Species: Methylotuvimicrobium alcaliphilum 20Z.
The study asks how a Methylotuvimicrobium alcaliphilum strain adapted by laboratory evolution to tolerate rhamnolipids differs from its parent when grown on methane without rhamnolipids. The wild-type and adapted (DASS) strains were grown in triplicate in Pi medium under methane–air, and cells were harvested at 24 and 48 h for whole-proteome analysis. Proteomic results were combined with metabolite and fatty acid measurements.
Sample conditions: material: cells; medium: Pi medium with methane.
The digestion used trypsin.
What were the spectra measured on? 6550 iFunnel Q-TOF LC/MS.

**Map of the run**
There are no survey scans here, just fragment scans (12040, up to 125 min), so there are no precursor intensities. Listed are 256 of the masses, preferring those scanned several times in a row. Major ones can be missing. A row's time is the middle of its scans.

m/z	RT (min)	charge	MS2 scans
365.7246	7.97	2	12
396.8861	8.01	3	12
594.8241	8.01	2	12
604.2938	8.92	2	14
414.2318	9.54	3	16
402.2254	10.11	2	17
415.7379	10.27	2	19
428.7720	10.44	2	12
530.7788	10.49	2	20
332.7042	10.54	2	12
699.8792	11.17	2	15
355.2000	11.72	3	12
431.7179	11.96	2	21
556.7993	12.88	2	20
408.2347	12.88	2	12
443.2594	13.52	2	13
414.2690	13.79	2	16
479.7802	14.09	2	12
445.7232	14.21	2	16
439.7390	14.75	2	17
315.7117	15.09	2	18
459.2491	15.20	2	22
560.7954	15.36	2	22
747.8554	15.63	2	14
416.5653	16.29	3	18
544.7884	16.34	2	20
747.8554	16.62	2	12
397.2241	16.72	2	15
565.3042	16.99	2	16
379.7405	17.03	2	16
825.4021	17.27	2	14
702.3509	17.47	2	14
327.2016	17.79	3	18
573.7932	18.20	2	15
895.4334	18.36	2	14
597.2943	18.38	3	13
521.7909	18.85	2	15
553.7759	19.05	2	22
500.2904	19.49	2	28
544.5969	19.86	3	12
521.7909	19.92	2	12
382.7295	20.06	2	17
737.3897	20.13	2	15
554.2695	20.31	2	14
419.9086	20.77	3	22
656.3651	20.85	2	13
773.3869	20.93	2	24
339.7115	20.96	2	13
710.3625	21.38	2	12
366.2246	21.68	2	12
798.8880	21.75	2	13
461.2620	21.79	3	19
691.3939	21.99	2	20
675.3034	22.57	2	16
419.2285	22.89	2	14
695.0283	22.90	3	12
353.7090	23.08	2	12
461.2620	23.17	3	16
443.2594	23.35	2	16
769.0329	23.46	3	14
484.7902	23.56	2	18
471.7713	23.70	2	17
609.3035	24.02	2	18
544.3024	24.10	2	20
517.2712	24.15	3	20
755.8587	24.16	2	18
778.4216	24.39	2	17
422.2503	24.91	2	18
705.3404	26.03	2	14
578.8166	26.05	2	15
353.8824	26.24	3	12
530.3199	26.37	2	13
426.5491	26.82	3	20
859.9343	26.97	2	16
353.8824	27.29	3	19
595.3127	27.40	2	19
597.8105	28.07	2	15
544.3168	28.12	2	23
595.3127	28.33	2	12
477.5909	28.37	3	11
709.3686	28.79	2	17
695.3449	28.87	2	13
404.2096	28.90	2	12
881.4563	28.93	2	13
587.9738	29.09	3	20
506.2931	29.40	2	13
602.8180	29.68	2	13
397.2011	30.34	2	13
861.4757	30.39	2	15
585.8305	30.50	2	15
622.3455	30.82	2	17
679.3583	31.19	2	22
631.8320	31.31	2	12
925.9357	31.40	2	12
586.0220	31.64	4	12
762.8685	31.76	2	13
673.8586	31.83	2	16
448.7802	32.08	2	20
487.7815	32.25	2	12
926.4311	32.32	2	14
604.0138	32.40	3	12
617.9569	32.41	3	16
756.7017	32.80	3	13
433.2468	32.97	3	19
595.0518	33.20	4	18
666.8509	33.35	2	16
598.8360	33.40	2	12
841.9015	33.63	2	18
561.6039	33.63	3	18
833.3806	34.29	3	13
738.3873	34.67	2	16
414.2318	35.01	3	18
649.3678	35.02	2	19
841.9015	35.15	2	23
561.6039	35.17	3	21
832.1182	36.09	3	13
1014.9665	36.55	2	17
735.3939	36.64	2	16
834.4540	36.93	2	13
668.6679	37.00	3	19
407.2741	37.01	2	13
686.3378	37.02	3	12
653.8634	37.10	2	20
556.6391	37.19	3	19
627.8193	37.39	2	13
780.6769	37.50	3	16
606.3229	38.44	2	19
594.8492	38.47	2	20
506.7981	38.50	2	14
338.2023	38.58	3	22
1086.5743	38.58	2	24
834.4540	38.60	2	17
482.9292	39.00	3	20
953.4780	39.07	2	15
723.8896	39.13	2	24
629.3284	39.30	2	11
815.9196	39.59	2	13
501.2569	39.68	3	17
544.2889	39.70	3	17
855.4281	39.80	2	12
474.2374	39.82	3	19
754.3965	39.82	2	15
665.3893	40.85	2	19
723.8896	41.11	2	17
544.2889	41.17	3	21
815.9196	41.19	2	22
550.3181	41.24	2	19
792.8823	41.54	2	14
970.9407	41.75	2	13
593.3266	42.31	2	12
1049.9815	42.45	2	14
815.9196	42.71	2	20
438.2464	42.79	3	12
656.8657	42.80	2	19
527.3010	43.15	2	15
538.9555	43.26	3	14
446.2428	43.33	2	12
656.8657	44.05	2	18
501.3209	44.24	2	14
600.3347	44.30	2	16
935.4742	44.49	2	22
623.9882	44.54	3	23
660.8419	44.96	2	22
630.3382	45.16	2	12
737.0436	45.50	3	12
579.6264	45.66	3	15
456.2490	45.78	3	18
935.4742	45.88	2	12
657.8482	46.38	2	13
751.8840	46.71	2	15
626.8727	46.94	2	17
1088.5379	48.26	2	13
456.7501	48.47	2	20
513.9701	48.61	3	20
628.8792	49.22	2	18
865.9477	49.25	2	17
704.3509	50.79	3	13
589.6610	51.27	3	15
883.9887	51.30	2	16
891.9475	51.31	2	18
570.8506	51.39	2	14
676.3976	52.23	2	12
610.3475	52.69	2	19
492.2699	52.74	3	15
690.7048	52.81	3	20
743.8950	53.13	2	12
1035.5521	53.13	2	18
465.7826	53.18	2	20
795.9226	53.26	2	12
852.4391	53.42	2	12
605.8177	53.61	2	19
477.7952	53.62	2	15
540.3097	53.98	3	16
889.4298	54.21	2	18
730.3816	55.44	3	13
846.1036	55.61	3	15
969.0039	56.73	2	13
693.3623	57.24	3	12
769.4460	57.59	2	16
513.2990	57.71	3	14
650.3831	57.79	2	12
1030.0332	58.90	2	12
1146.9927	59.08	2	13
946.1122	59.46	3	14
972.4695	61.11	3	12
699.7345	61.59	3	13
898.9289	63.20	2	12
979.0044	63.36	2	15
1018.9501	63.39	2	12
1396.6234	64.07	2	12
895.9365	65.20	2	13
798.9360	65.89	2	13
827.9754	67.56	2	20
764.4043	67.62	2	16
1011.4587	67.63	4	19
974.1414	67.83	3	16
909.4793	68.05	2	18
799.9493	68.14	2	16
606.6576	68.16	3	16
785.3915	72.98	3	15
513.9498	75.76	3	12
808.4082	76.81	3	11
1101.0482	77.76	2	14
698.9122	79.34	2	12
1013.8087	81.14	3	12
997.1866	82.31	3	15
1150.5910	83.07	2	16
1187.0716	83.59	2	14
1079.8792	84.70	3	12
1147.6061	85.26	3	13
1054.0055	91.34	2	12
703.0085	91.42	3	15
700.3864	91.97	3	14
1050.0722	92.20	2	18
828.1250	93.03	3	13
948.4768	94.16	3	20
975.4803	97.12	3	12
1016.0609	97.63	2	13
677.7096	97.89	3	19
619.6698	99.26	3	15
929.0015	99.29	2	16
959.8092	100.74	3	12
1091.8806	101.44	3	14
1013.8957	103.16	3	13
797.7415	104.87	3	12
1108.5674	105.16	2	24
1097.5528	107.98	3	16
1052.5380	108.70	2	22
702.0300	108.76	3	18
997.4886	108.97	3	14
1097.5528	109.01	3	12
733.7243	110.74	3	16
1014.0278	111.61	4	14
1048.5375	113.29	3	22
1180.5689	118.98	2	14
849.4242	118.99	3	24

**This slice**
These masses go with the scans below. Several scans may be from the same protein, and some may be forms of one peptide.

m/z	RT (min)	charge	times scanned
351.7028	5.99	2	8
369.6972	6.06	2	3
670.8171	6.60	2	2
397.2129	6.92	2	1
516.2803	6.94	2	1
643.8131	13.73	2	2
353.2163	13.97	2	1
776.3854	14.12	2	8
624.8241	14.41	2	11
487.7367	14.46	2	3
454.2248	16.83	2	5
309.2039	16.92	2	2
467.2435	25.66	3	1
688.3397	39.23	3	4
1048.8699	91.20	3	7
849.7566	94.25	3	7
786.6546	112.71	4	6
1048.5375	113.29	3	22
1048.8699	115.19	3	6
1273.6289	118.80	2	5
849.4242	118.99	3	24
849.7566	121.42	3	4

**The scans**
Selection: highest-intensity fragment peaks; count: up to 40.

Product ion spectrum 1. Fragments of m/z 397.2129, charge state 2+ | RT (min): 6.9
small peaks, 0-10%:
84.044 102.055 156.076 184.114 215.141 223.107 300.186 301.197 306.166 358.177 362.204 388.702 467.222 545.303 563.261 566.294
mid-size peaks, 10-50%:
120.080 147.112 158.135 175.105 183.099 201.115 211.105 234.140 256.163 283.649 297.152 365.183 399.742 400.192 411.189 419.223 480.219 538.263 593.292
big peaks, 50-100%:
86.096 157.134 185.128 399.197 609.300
Best candidate: AIAAYER (0.90)
Fragment matches: {"y3": 467.222, "y4": 538.263, "y5": 609.300, "b2": 185.128, "b3": 256.163, "a2": 157.134, "precursor-NH3²⁺": 388.702, "imm E-H2O": 84.044, "imm L/I": 86.096, "imm E": 102.055, "a2 isotope": 158.135}

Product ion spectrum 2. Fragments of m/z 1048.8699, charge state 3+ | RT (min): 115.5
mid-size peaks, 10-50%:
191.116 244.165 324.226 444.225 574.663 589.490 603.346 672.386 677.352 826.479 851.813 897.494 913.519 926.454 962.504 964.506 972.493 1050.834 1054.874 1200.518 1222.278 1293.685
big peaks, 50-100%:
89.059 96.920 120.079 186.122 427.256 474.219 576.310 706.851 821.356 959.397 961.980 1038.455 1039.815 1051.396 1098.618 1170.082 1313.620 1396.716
Best candidate: LQLDKDLPDEDIEDIVAFLN(+0.98)GLTGQFPK (0.80)
Fragment matches: {"y2": 244.165, "y5": 576.310, "y6": 677.352, "y9": 962.504, "y12": 1293.685, "b7": 826.479, "b16²⁺": 926.454, "b17²⁺": 961.980, "imm F": 120.079}

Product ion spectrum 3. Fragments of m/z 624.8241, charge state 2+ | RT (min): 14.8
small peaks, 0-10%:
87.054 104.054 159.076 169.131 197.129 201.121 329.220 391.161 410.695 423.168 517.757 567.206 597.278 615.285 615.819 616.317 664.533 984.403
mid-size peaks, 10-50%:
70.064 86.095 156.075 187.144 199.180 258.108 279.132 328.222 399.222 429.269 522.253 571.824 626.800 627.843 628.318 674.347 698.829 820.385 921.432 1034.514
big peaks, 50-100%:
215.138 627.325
Best candidate: TLITPNSPYDK (0.90)
Fragment matches: {"y4": 522.253, "y7": 820.385, "y7²⁺": 410.695, "y8": 921.432, "y9": 1034.514, "y9²⁺": 517.757, "b2": 215.138, "b3": 328.222, "b4": 429.269, "b2-H2O": 197.129, "a2": 187.144, "precursor-H2O²⁺": 615.819, "precursor-NH3²⁺": 616.317, "imm P": 70.064, "imm L/I": 86.095, "imm N": 87.054}

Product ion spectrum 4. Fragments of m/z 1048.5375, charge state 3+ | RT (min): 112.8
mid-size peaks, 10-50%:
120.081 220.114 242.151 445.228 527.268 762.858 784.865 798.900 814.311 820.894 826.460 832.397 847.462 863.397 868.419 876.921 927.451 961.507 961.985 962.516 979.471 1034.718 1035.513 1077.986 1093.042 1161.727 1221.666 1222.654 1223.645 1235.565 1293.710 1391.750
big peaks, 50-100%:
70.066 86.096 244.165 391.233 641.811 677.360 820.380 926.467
Best candidate: LQLDKDLPDEDIEDIVAFLNGLTGQFPK (0.90)
Fragment matches: {"y2": 244.165, "y3": 391.233, "y6": 677.360, "y8": 847.462, "y9": 961.507, "y11": 1221.666, "y13": 1391.750, "b2": 242.151, "b7": 826.460, "b11²⁺": 641.811, "b14²⁺": 820.380, "b15²⁺": 876.921, "b16²⁺": 926.467, "b17²⁺": 961.985, "b18²⁺": 1035.513, "b15-NH3²⁺": 868.419, "imm P": 70.066, "imm L/I": 86.096, "imm F": 120.081}

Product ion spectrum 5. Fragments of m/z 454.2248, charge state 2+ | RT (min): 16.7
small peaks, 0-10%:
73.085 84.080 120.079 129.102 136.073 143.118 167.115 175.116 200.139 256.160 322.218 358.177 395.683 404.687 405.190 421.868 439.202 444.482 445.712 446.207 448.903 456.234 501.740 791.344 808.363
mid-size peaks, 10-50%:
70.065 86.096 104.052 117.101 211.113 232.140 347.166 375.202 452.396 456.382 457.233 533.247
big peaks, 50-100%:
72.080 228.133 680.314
Best candidate: VQFWDGR (0.99)
Fragment matches: {"y1": 175.116, "y2": 232.140, "y3": 347.166, "y4": 533.247, "y5": 680.314, "y6": 808.363, "y6²⁺": 404.687, "b2": 228.133, "b3": 375.202, "y6-NH3": 791.344, "y6-H2O²⁺": 395.683, "b3-NH3": 358.177, "a2": 200.139, "precursor-NH3²⁺": 445.712, "imm V": 72.080, "imm F": 120.079, "imm V isotope": 73.085}

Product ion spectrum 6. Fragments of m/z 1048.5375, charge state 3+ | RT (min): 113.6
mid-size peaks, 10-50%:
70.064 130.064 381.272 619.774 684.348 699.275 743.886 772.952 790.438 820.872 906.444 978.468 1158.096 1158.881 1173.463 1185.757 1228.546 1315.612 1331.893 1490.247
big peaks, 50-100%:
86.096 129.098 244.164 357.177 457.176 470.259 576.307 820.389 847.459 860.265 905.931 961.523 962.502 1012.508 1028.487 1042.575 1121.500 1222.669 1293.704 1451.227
Same precursor as scan 4. The peaks in common include that scan's b14²⁺, y2, y8 and y9.
Best candidate: LQLDKDLPDEDIEDIVAFLNGLTGQFPK (0.90)
Fragment matches: {"y2": 244.164, "y5": 576.307, "y7": 790.438, "y8": 847.459, "y9": 961.523, "b4": 470.259, "b14²⁺": 820.389, "b27-H2O²⁺": 1490.247, "internal QLD": 357.177, "internal PDEDIE": 699.275, "imm P": 70.064, "imm L/I": 86.096}

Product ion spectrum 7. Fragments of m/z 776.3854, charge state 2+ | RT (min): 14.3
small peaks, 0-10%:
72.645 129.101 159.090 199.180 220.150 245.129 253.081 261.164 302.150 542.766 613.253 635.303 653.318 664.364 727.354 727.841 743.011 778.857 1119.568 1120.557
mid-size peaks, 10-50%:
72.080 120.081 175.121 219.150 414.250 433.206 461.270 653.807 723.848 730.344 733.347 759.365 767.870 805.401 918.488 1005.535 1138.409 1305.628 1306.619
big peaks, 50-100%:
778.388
Best candidate: VFGENSISQENVTK (0.90)
Fragment matches: {"y4": 461.270, "y7": 805.401, "y8": 918.488, "y9": 1005.535, "y10": 1119.568, "y12": 1305.628, "y12²⁺": 653.318, "b4": 433.206, "y1-H2O": 129.101, "b7-NH3": 730.344, "a2": 219.150, "precursor-NH3²⁺": 767.870, "imm V": 72.080, "imm F": 120.081}

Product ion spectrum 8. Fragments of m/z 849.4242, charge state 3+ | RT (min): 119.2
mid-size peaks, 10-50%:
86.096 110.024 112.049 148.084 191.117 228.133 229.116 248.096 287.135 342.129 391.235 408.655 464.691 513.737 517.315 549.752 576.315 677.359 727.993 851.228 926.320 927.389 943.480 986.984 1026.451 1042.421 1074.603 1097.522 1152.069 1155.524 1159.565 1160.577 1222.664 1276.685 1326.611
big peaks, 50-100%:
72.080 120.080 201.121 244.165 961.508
Relative to scan 4, the neutral mass is about 597.34 Da lighter. Recurring here: that scan's y2, y3, y6 and y9. Moved by the same mass: that scan's b7 to 229.116 (b2 here).
Best candidate: DLPDEDIEDIVAFLNGLTGQFPK (0.90)
Fragment matches: {"y2": 244.165, "y3": 391.235, "y5": 576.315, "y6": 677.359, "y9": 961.508, "y10": 1074.603, "y21²⁺": 1159.565, "b2": 229.116, "b8": 927.389, "b9": 1042.421, "b10": 1155.524, "a2": 201.121, "internal LN": 228.133, "internal TGQ": 287.135, "internal PDE": 342.129, "imm V": 72.080, "imm L/I": 86.096, "imm F": 120.080}

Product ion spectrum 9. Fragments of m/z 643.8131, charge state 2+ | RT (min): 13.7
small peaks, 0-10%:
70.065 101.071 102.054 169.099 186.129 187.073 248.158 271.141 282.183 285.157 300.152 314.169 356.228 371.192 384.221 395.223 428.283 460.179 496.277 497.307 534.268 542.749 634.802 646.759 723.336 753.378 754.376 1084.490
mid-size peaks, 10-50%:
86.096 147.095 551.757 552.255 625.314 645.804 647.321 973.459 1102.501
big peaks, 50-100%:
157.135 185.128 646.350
Best candidate: AIEGYQETFTK (0.99)
Fragment matches: {"y2": 248.158, "y3": 395.223, "y4": 496.277, "y5": 625.314, "y6": 753.378, "y8": 973.459, "y9": 1102.501, "y9²⁺": 551.757, "b2": 185.128, "b3": 314.169, "b4": 371.192, "y9-H2O": 1084.490, "y9-H2O²⁺": 542.749, "a2": 157.135, "precursor-H2O²⁺": 634.802, "internal IEG": 300.152, "imm L/I": 86.096, "imm Q": 101.071, "imm E": 102.054, "y9²⁺ isotope": 552.255}

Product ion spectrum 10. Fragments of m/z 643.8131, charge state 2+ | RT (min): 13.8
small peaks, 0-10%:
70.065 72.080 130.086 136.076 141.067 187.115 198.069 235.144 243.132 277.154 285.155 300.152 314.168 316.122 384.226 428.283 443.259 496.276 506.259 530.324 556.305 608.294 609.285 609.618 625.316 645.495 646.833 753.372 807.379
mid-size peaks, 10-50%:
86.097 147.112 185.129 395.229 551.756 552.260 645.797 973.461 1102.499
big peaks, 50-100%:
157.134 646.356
The same precursor as scan 9 and at about the same time. The peaks in common include that scan's b3, y3, y4, y5, y6, y8, y9 and y9²⁺.
Best candidate: AIEGYQETFTK (0.99)
Fragment matches: {"y1": 147.112, "y3": 395.229, "y4": 496.276, "y5": 625.316, "y6": 753.372, "y8": 973.461, "y9": 1102.499, "y9²⁺": 551.756, "y10²⁺": 608.294, "b2": 185.129, "b3": 314.168, "y1-NH3": 130.086, "a2": 157.134, "internal IE": 243.132, "imm L/I": 86.097, "imm Y": 136.076, "y9²⁺ isotope": 552.260}

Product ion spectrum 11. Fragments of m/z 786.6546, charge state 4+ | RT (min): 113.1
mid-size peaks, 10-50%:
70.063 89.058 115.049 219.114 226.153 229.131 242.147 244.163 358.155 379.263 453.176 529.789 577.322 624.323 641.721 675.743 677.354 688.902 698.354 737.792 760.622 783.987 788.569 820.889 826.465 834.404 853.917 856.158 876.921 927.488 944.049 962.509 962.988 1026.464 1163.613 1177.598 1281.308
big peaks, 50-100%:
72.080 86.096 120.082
The same neutral mass as scan 4, at another charge and at about the same time. The peaks in common include scan 4's b2, b7, b15²⁺, y2 and y6.
Best candidate: LQLDKDLPDEDIEDIVAFLNGLTGQFPK (0.90)
Fragment matches: {"y2": 244.163, "y6": 677.354, "b2": 242.147, "b7": 826.465, "b12²⁺": 698.354, "b15²⁺": 876.921, "b21²⁺": 1177.598, "y2-H2O": 226.153, "internal EDI": 358.155, "imm P": 70.063, "imm V": 72.080, "imm L/I": 86.096, "imm F": 120.082}

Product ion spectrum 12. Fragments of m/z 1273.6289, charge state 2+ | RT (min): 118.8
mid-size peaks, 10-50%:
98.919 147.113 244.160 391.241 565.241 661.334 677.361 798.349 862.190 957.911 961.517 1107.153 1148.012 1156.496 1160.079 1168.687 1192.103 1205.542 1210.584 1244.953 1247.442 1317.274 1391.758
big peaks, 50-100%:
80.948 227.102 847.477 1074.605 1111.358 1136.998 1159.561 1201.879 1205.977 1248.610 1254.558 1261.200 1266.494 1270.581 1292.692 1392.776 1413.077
Same neutral mass as scan 8, at another charge and at about the same time. Shared peaks include scan 8's y3, y6, y9, y10 and y21²⁺.
Best candidate: DLPDEDIEDIVAFLNGLTGQFPK (0.90)
Fragment matches: {"y1": 147.113, "y3": 391.241, "y6": 677.361, "y8": 847.477, "y9": 961.517, "y10": 1074.605, "y12": 1292.692, "y13": 1391.758, "y21²⁺": 1159.561, "b7": 798.349, "b11": 1254.558}

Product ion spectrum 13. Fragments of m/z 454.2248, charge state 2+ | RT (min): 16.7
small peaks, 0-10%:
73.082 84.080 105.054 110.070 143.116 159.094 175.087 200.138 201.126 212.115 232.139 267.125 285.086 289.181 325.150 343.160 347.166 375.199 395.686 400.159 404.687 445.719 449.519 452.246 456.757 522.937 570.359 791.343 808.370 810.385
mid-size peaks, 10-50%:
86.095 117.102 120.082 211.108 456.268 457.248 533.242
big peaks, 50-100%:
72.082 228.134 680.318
Same precursor as scan 5 and at about the same time. Recurring here: scan 5's b2, b3, y2, y3, y4, y5, y6 and y6²⁺.
Best candidate: VQFWDGR (0.99)
Fragment matches: {"y2": 232.139, "y3": 347.166, "y4": 533.242, "y4²⁺": 267.125, "y5": 680.318, "y6": 808.370, "y6²⁺": 404.687, "b2": 228.134, "b3": 375.199, "y6-NH3": 791.343, "y6-H2O²⁺": 395.686, "b2-NH3": 211.108, "a2": 200.138, "imm V": 72.082, "imm F": 120.082, "imm W": 159.094}

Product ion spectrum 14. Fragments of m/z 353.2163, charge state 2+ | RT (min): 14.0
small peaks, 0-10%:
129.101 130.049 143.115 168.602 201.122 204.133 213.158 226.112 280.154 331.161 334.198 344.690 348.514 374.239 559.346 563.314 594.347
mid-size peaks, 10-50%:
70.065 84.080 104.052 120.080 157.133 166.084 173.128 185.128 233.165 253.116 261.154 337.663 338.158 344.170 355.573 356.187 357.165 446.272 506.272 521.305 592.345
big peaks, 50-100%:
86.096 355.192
Best candidate: IAFAVGK (0.95)
Fragment matches: {"y2": 204.133, "y4": 374.239, "y5": 521.305, "y5²⁺": 261.154, "y6": 592.345, "b2": 185.128, "y1-H2O": 129.101, "a2": 157.133, "imm K-NH3": 84.080, "imm L/I": 86.096, "imm F": 120.080}

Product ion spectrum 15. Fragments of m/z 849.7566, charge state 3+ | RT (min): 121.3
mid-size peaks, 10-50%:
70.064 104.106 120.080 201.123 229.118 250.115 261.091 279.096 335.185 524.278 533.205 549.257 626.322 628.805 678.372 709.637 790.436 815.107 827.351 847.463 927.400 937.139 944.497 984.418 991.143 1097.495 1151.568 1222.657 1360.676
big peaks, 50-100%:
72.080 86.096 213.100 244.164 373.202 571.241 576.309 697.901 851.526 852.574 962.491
Relative to scan 8, this peptide measures about 1.00 Da heavier. The peaks in common include that scan's b2, b8, y2 and y5. Shifted by that mass: scan 8's y9 to 962.491.
Best candidate: DLPDEDIEDIVAFLN(+0.98)GLTGQFPK (0.90)
Fragment matches: {"y2": 244.164, "y5": 576.309, "y7": 790.436, "y8": 847.463, "y9": 962.491, "y11": 1222.657, "b2": 229.118, "b8": 927.400, "y9-H2O": 944.497, "y21-NH3²⁺": 1151.568, "a2": 201.123, "imm P": 70.064, "imm V": 72.080, "imm L/I": 86.096, "imm F": 120.080}

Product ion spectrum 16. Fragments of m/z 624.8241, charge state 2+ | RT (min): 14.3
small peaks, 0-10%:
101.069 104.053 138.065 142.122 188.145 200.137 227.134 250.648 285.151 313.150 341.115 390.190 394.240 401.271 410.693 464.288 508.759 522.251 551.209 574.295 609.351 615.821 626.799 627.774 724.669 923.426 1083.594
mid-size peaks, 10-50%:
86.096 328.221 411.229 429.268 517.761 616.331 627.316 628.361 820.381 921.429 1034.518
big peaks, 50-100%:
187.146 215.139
Same precursor as scan 3 and at about the same time. The peaks in common include that scan's b3, b4, y4, y7, y7²⁺, y8, y9 and y9²⁺.
Best candidate: TLITPNSPYDK (0.99)
Fragment matches: {"y4": 522.251, "y7": 820.381, "y7²⁺": 410.693, "y8": 921.429, "y9": 1034.518, "y9²⁺": 517.761, "y10²⁺": 574.295, "b2": 215.139, "b3": 328.221, "b4": 429.268, "y9-H2O²⁺": 508.759, "a2": 187.146, "precursor-H2O²⁺": 615.821, "internal TPN": 313.150, "imm L/I": 86.096}

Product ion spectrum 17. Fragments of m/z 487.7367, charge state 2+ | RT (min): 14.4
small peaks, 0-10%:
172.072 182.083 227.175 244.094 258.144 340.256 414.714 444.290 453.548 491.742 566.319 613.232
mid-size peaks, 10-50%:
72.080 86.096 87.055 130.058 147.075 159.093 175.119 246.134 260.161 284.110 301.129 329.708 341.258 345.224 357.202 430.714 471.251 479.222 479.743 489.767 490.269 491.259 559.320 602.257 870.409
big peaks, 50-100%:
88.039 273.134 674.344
Best candidate: NWDDVVAR (0.99)
Fragment matches: {"y1": 175.119, "y3": 345.224, "y4": 444.290, "y5": 559.320, "y6": 674.344, "y7²⁺": 430.714, "b2": 301.129, "a1": 87.055, "a2": 273.134, "precursor-NH3²⁺": 479.222, "imm V": 72.080, "imm D": 88.039, "imm W": 159.093}

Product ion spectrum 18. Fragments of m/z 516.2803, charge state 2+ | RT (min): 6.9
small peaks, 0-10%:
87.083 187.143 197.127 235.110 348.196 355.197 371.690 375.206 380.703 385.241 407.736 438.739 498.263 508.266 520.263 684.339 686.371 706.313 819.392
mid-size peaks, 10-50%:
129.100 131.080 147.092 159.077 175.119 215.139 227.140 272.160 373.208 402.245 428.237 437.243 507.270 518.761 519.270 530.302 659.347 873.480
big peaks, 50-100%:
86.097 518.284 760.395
Best candidate: SALTEQQVR (0.90)
Fragment matches: {"y1": 175.119, "y3": 402.245, "y4": 530.302, "y5": 659.347, "y6": 760.395, "y6²⁺": 380.703, "y7": 873.480, "y7²⁺": 437.243, "b2": 159.077, "b3": 272.160, "b4": 373.208, "y7-H2O²⁺": 428.237, "b4-H2O": 355.197, "a2": 131.080, "precursor-H2O²⁺": 507.270, "internal LT-CO": 187.143, "internal LT-H2O": 197.127, "internal LT": 215.139, "imm L/I": 86.097}

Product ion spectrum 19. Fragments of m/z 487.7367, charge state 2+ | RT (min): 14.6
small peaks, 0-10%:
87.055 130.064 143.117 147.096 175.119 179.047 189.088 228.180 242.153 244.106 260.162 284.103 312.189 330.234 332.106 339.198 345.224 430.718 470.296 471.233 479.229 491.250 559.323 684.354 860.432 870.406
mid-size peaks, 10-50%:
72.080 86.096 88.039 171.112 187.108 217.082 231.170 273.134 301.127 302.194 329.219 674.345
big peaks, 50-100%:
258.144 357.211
The same precursor as scan 17 and at about the same time. Recurring here: scan 17's b2, y1, y3, y5, y6 and y7²⁺.
Best candidate: NWDDVVAR (0.99)
Fragment matches: {"y1": 175.119, "y3": 345.224, "y5": 559.323, "y6": 674.345, "y7": 860.432, "y7²⁺": 430.718, "b2": 301.127, "b2-NH3": 284.103, "a1": 87.055, "a2": 273.134, "precursor-NH3²⁺": 479.229, "imm V": 72.080, "imm D": 88.039}

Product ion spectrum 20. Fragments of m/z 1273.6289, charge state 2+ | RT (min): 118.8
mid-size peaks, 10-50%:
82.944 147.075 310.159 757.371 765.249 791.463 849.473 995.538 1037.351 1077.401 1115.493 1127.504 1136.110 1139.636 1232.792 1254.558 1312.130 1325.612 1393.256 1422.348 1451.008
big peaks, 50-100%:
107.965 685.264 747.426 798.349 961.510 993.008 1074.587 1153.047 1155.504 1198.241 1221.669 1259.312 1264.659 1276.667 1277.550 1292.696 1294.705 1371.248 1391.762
The same precursor as scan 12 and at about the same time. Shared peaks include that scan's b7, b11, y9, y10, y12 and y13.
Best candidate: DLPDEDIEDIVAFLNGLTGQFPK (0.90)
Fragment matches: {"y9": 961.510, "y10": 1074.587, "y11": 1221.669, "y12": 1292.696, "y13": 1391.762, "b6": 685.264, "b7": 798.349, "b10": 1155.504, "b11": 1254.558, "b12": 1325.612, "a10": 1127.504}

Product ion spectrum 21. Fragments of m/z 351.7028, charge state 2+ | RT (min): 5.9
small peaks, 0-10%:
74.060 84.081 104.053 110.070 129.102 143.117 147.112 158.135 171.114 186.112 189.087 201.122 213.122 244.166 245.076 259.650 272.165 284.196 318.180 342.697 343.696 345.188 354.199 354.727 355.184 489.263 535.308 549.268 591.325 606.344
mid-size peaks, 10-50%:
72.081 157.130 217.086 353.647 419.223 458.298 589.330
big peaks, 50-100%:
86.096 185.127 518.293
Best candidate: no reliable match

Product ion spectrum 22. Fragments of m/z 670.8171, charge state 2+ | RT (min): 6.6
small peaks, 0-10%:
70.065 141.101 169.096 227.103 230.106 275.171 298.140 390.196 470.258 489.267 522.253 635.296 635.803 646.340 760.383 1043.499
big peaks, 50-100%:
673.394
Best candidate: APEPADNPTTAEK (0.90)
Fragment matches: {"y6": 646.340, "y7": 760.383, "y10": 1043.499, "y10²⁺": 522.253, "y12²⁺": 635.296, "b2": 169.096, "b3": 298.140, "a2": 141.101, "imm P": 70.065, "y12²⁺ isotope": 635.803}

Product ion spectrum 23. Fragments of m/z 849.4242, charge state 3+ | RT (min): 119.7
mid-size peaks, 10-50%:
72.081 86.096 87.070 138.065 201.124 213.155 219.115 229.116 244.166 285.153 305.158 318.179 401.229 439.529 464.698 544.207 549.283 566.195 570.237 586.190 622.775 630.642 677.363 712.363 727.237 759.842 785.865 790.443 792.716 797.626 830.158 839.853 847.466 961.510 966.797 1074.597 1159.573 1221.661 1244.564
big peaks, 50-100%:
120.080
The same precursor as scan 8. Recurring here: that scan's b2, y2, y6, y9, y10 and y21²⁺.
Best candidate: DLPDEDIEDIVAFLNGLTGQFPK (0.90)
Fragment matches: {"y2": 244.166, "y6": 677.363, "y7": 790.443, "y8": 847.466, "y9": 961.510, "y10": 1074.597, "y11": 1221.661, "y21²⁺": 1159.573, "b2": 229.116, "b5": 570.237, "a2": 201.124, "internal LNG": 285.153, "internal VAF": 318.179, "imm V": 72.081, "imm L/I": 86.096, "imm F": 120.080}

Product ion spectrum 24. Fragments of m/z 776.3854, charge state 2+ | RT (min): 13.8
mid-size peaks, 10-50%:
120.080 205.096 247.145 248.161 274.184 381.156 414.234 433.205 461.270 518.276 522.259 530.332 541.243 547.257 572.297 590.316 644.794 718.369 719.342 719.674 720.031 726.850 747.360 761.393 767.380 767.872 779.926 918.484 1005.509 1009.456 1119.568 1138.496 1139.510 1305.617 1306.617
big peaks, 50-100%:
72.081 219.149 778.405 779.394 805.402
The same precursor as scan 7. Recurring here: scan 7's b4, y4, y7, y8, y10 and y12.
Best candidate: VFGENSISQENVTK (0.99)
Fragment matches: {"y2": 248.161, "y4": 461.270, "y5": 590.316, "y6": 718.369, "y7": 805.402, "y8": 918.484, "y9": 1005.509, "y10": 1119.568, "y12": 1305.617, "y13²⁺": 726.850, "b2": 247.145, "b4": 433.205, "b5": 547.257, "b7": 747.360, "y5-H2O": 572.297, "y12-NH3²⁺": 644.794, "a2": 219.149, "precursor-H2O²⁺": 767.380, "precursor-NH3²⁺": 767.872, "internal FG": 205.096, "imm V": 72.081, "imm F": 120.080, "y12 isotope": 1306.617}

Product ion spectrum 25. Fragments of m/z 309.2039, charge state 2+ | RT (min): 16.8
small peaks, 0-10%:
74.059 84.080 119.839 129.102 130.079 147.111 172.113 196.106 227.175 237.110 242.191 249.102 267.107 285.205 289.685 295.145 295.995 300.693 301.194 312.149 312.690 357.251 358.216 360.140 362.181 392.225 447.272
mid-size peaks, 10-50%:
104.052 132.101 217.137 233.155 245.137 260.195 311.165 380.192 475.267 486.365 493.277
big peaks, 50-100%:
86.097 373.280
Best candidate: unidentified

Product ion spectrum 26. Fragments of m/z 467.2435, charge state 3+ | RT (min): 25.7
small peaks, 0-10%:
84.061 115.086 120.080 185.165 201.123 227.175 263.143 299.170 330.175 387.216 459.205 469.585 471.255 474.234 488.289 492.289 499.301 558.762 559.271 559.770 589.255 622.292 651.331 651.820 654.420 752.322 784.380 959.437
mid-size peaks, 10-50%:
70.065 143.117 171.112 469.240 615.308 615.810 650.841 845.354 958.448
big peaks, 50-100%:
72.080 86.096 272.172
Best candidate: VALGQMLYHDPR (0.90)
Fragment matches: {"y2": 272.172, "y9²⁺": 558.762, "y10²⁺": 615.308, "b2": 171.112, "a2": 143.117, "internal LGQ": 299.170, "imm P": 70.065, "imm V": 72.080, "imm L/I": 86.096, "y10²⁺ isotope": 615.810}

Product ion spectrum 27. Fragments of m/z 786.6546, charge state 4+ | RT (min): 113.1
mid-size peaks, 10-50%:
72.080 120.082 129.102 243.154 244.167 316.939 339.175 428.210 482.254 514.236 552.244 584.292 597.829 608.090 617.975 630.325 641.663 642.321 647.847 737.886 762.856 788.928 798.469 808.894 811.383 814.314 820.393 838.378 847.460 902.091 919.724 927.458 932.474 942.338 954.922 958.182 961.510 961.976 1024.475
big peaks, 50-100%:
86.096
The same neutral mass as scan 4, at another charge and at about the same time. Shared peaks include scan 4's b14²⁺, b17²⁺, y2, y8 and y9.
Best candidate: LQLDKDLPDEDIEDIVAFLNGLTGQFPK (0.60)
Fragment matches: {"y2": 244.167, "y8": 847.460, "y9": 961.510, "b10²⁺": 584.292, "b14²⁺": 820.393, "b17²⁺": 961.976, "y1-H2O": 129.102, "b14-H2O²⁺": 811.383, "imm V": 72.080, "imm L/I": 86.096, "imm F": 120.082}

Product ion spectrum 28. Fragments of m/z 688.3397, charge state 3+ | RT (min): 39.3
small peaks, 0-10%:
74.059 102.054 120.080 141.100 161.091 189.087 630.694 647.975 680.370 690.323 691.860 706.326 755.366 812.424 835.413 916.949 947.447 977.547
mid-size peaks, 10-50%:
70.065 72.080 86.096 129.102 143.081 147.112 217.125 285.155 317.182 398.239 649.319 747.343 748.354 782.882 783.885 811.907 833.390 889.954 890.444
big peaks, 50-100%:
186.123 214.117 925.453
Best candidate: NVALTAPYFHN(+0.98)GSVDTLDK (0.40)
Fragment matches: {"y1": 147.112, "y1²⁺": 74.059, "y13²⁺": 747.343, "y14²⁺": 782.882, "y15²⁺": 833.390, "y17²⁺": 925.453, "b2": 214.117, "b3": 285.155, "b4": 398.239, "y1-H2O": 129.102, "y17-NH3²⁺": 916.949, "b8-H2O": 812.424, "a2": 186.123, "imm P": 70.065, "imm V": 72.080, "imm L/I": 86.096, "imm F": 120.080}

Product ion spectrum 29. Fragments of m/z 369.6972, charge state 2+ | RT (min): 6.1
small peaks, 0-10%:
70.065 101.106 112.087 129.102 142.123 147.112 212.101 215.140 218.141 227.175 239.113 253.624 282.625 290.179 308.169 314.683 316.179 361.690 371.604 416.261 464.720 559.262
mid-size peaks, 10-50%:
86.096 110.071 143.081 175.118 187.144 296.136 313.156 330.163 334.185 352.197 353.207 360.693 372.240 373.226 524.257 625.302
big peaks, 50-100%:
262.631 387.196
Best candidate: not identified

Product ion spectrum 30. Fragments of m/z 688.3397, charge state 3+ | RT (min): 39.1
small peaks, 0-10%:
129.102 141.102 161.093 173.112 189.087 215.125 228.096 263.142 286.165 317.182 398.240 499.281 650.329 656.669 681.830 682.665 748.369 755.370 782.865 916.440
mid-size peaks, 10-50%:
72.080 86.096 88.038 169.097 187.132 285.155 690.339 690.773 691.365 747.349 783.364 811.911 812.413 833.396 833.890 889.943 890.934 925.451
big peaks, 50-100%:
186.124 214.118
Best candidate: NVALTAPYFHN(+0.98)GSVDTLDK (0.70)
Fragment matches: {"y13²⁺": 747.349, "y14²⁺": 782.865, "y15²⁺": 833.396, "y16²⁺": 889.943, "y17²⁺": 925.451, "y18³⁺": 650.329, "b2": 214.118, "b3": 285.155, "b4": 398.240, "b5": 499.281, "y1-H2O": 129.102, "y17-H2O²⁺": 916.440, "a2": 186.124, "precursor-NH3³⁺": 682.665, "internal AP-CO": 141.102, "internal AP": 169.097, "imm V": 72.080, "imm L/I": 86.096, "imm D": 88.038, "y14²⁺ isotope": 783.364}

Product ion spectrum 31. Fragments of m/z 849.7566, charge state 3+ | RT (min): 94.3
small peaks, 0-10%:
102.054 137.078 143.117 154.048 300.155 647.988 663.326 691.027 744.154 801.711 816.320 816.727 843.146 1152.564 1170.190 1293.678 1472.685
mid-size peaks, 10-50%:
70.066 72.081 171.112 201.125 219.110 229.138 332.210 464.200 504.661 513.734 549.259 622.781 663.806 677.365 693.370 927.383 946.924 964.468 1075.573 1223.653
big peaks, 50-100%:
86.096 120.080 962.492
Against scan 8, this peptide measures about 1.00 Da heavier. The peaks in common include that scan's b8 and y6. Moved by the same mass: scan 8's y9 to 962.492.
Best candidate: DLPDEDIEDIVAFLN(+0.98)GLTGQFPK (0.55)
Fragment matches: {"y6": 677.365, "y9": 962.492, "y10": 1075.573, "y12": 1293.678, "b8": 927.383, "b13": 1472.685, "a2": 201.125, "internal VA-CO": 143.117, "internal VA": 171.112, "internal AF": 219.110, "imm P": 70.066, "imm V": 72.081, "imm L/I": 86.096, "imm E": 102.054, "imm F": 120.080}

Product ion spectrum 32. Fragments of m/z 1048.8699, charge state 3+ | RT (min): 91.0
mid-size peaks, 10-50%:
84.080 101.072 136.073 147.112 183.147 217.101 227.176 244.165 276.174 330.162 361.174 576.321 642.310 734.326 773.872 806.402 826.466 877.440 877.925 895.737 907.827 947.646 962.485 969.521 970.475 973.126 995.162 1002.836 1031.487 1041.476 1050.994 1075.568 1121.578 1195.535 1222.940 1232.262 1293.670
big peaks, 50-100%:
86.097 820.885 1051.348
Best candidate: LQLDKDLPDEDIEDIVAFLN(+0.98)GLTGQFPK (0.45)
Fragment matches: {"y1": 147.112, "y2": 244.165, "y5": 576.321, "y9": 962.485, "y10": 1075.568, "y12": 1293.670, "b7": 826.466, "imm K-NH3": 84.080, "imm L/I": 86.097}

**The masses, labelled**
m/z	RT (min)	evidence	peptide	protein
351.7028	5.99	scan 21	unassigned	-
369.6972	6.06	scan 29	unassigned	-
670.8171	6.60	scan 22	APEPADNPTTAEK	Methylamine utilization protein MauG (G4SY49)
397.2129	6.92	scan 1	AIAAYER	Methylamine utilization protein MauG (G4SY49)
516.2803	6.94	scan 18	SALTEQQVR	Methylamine utilization protein MauG (G4SY49)
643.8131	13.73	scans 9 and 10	AIEGYQETFTK	Methylamine utilization protein MauG (G4SY49)
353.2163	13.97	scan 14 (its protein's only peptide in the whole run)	IAFAVGK	sfcA (rests on one peptide)
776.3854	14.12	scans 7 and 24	VFGENSISQENVTK	Methylamine utilization protein MauG (G4SY49)
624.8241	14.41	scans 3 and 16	TLITPNSPYDK	Methylamine utilization protein MauG (G4SY49)
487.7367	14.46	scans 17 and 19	NWDDVVAR	Methylamine utilization protein MauG (G4SY49)
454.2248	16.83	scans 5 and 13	VQFWDGR	Methylamine utilization protein MauG (G4SY49)
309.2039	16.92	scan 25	unassigned	-
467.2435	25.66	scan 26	VALGQMLYHDPR	Methylamine utilization protein MauG (G4SY49)
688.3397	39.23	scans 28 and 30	NVALTAPYFHN(+0.98)GSVDTLDK (uncertain)	Methylamine utilization protein MauG (G4SY49), if the peptide is right
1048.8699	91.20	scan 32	LQLDKDLPDEDIEDIVAFLN(+0.98)GLTGQFPK (only a guess)	Methylamine utilization protein MauG (G4SY49), if the peptide is right
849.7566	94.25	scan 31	DLPDEDIEDIVAFLN(+0.98)GLTGQFPK (uncertain)	Methylamine utilization protein MauG (G4SY49), if the peptide is right
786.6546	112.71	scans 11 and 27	LQLDKDLPDEDIEDIVAFLNGLTGQFPK	Methylamine utilization protein MauG (G4SY49)
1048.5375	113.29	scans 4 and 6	LQLDKDLPDEDIEDIVAFLNGLTGQFPK	Methylamine utilization protein MauG (G4SY49)
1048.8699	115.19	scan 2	LQLDKDLPDEDIEDIVAFLN(+0.98)GLTGQFPK (uncertain)	Methylamine utilization protein MauG (G4SY49), if the peptide is right
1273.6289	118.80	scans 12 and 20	DLPDEDIEDIVAFLNGLTGQFPK	Methylamine utilization protein MauG (G4SY49)
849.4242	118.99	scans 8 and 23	DLPDEDIEDIVAFLNGLTGQFPK	Methylamine utilization protein MauG (G4SY49)
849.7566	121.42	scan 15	DLPDEDIEDIVAFLN(+0.98)GLTGQFPK	Methylamine utilization protein MauG (G4SY49)

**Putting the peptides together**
- Scans 1, 3, 4, 5, 6, 7, 8, 9, 10, 11, 12, 13, 15, 16, 17, 18, 19, 20, 22, 23, 24 and 26: 11 peptides of Methylamine utilization protein MauG (MEALZ_2671, G4SY49). These scans cover residues 30-54, 103-109, 131-138, 141-183, 190-198 and 292-319 of its 334 residues. Scans 2, 27, 28, 30, 31 and 32 may belong here too.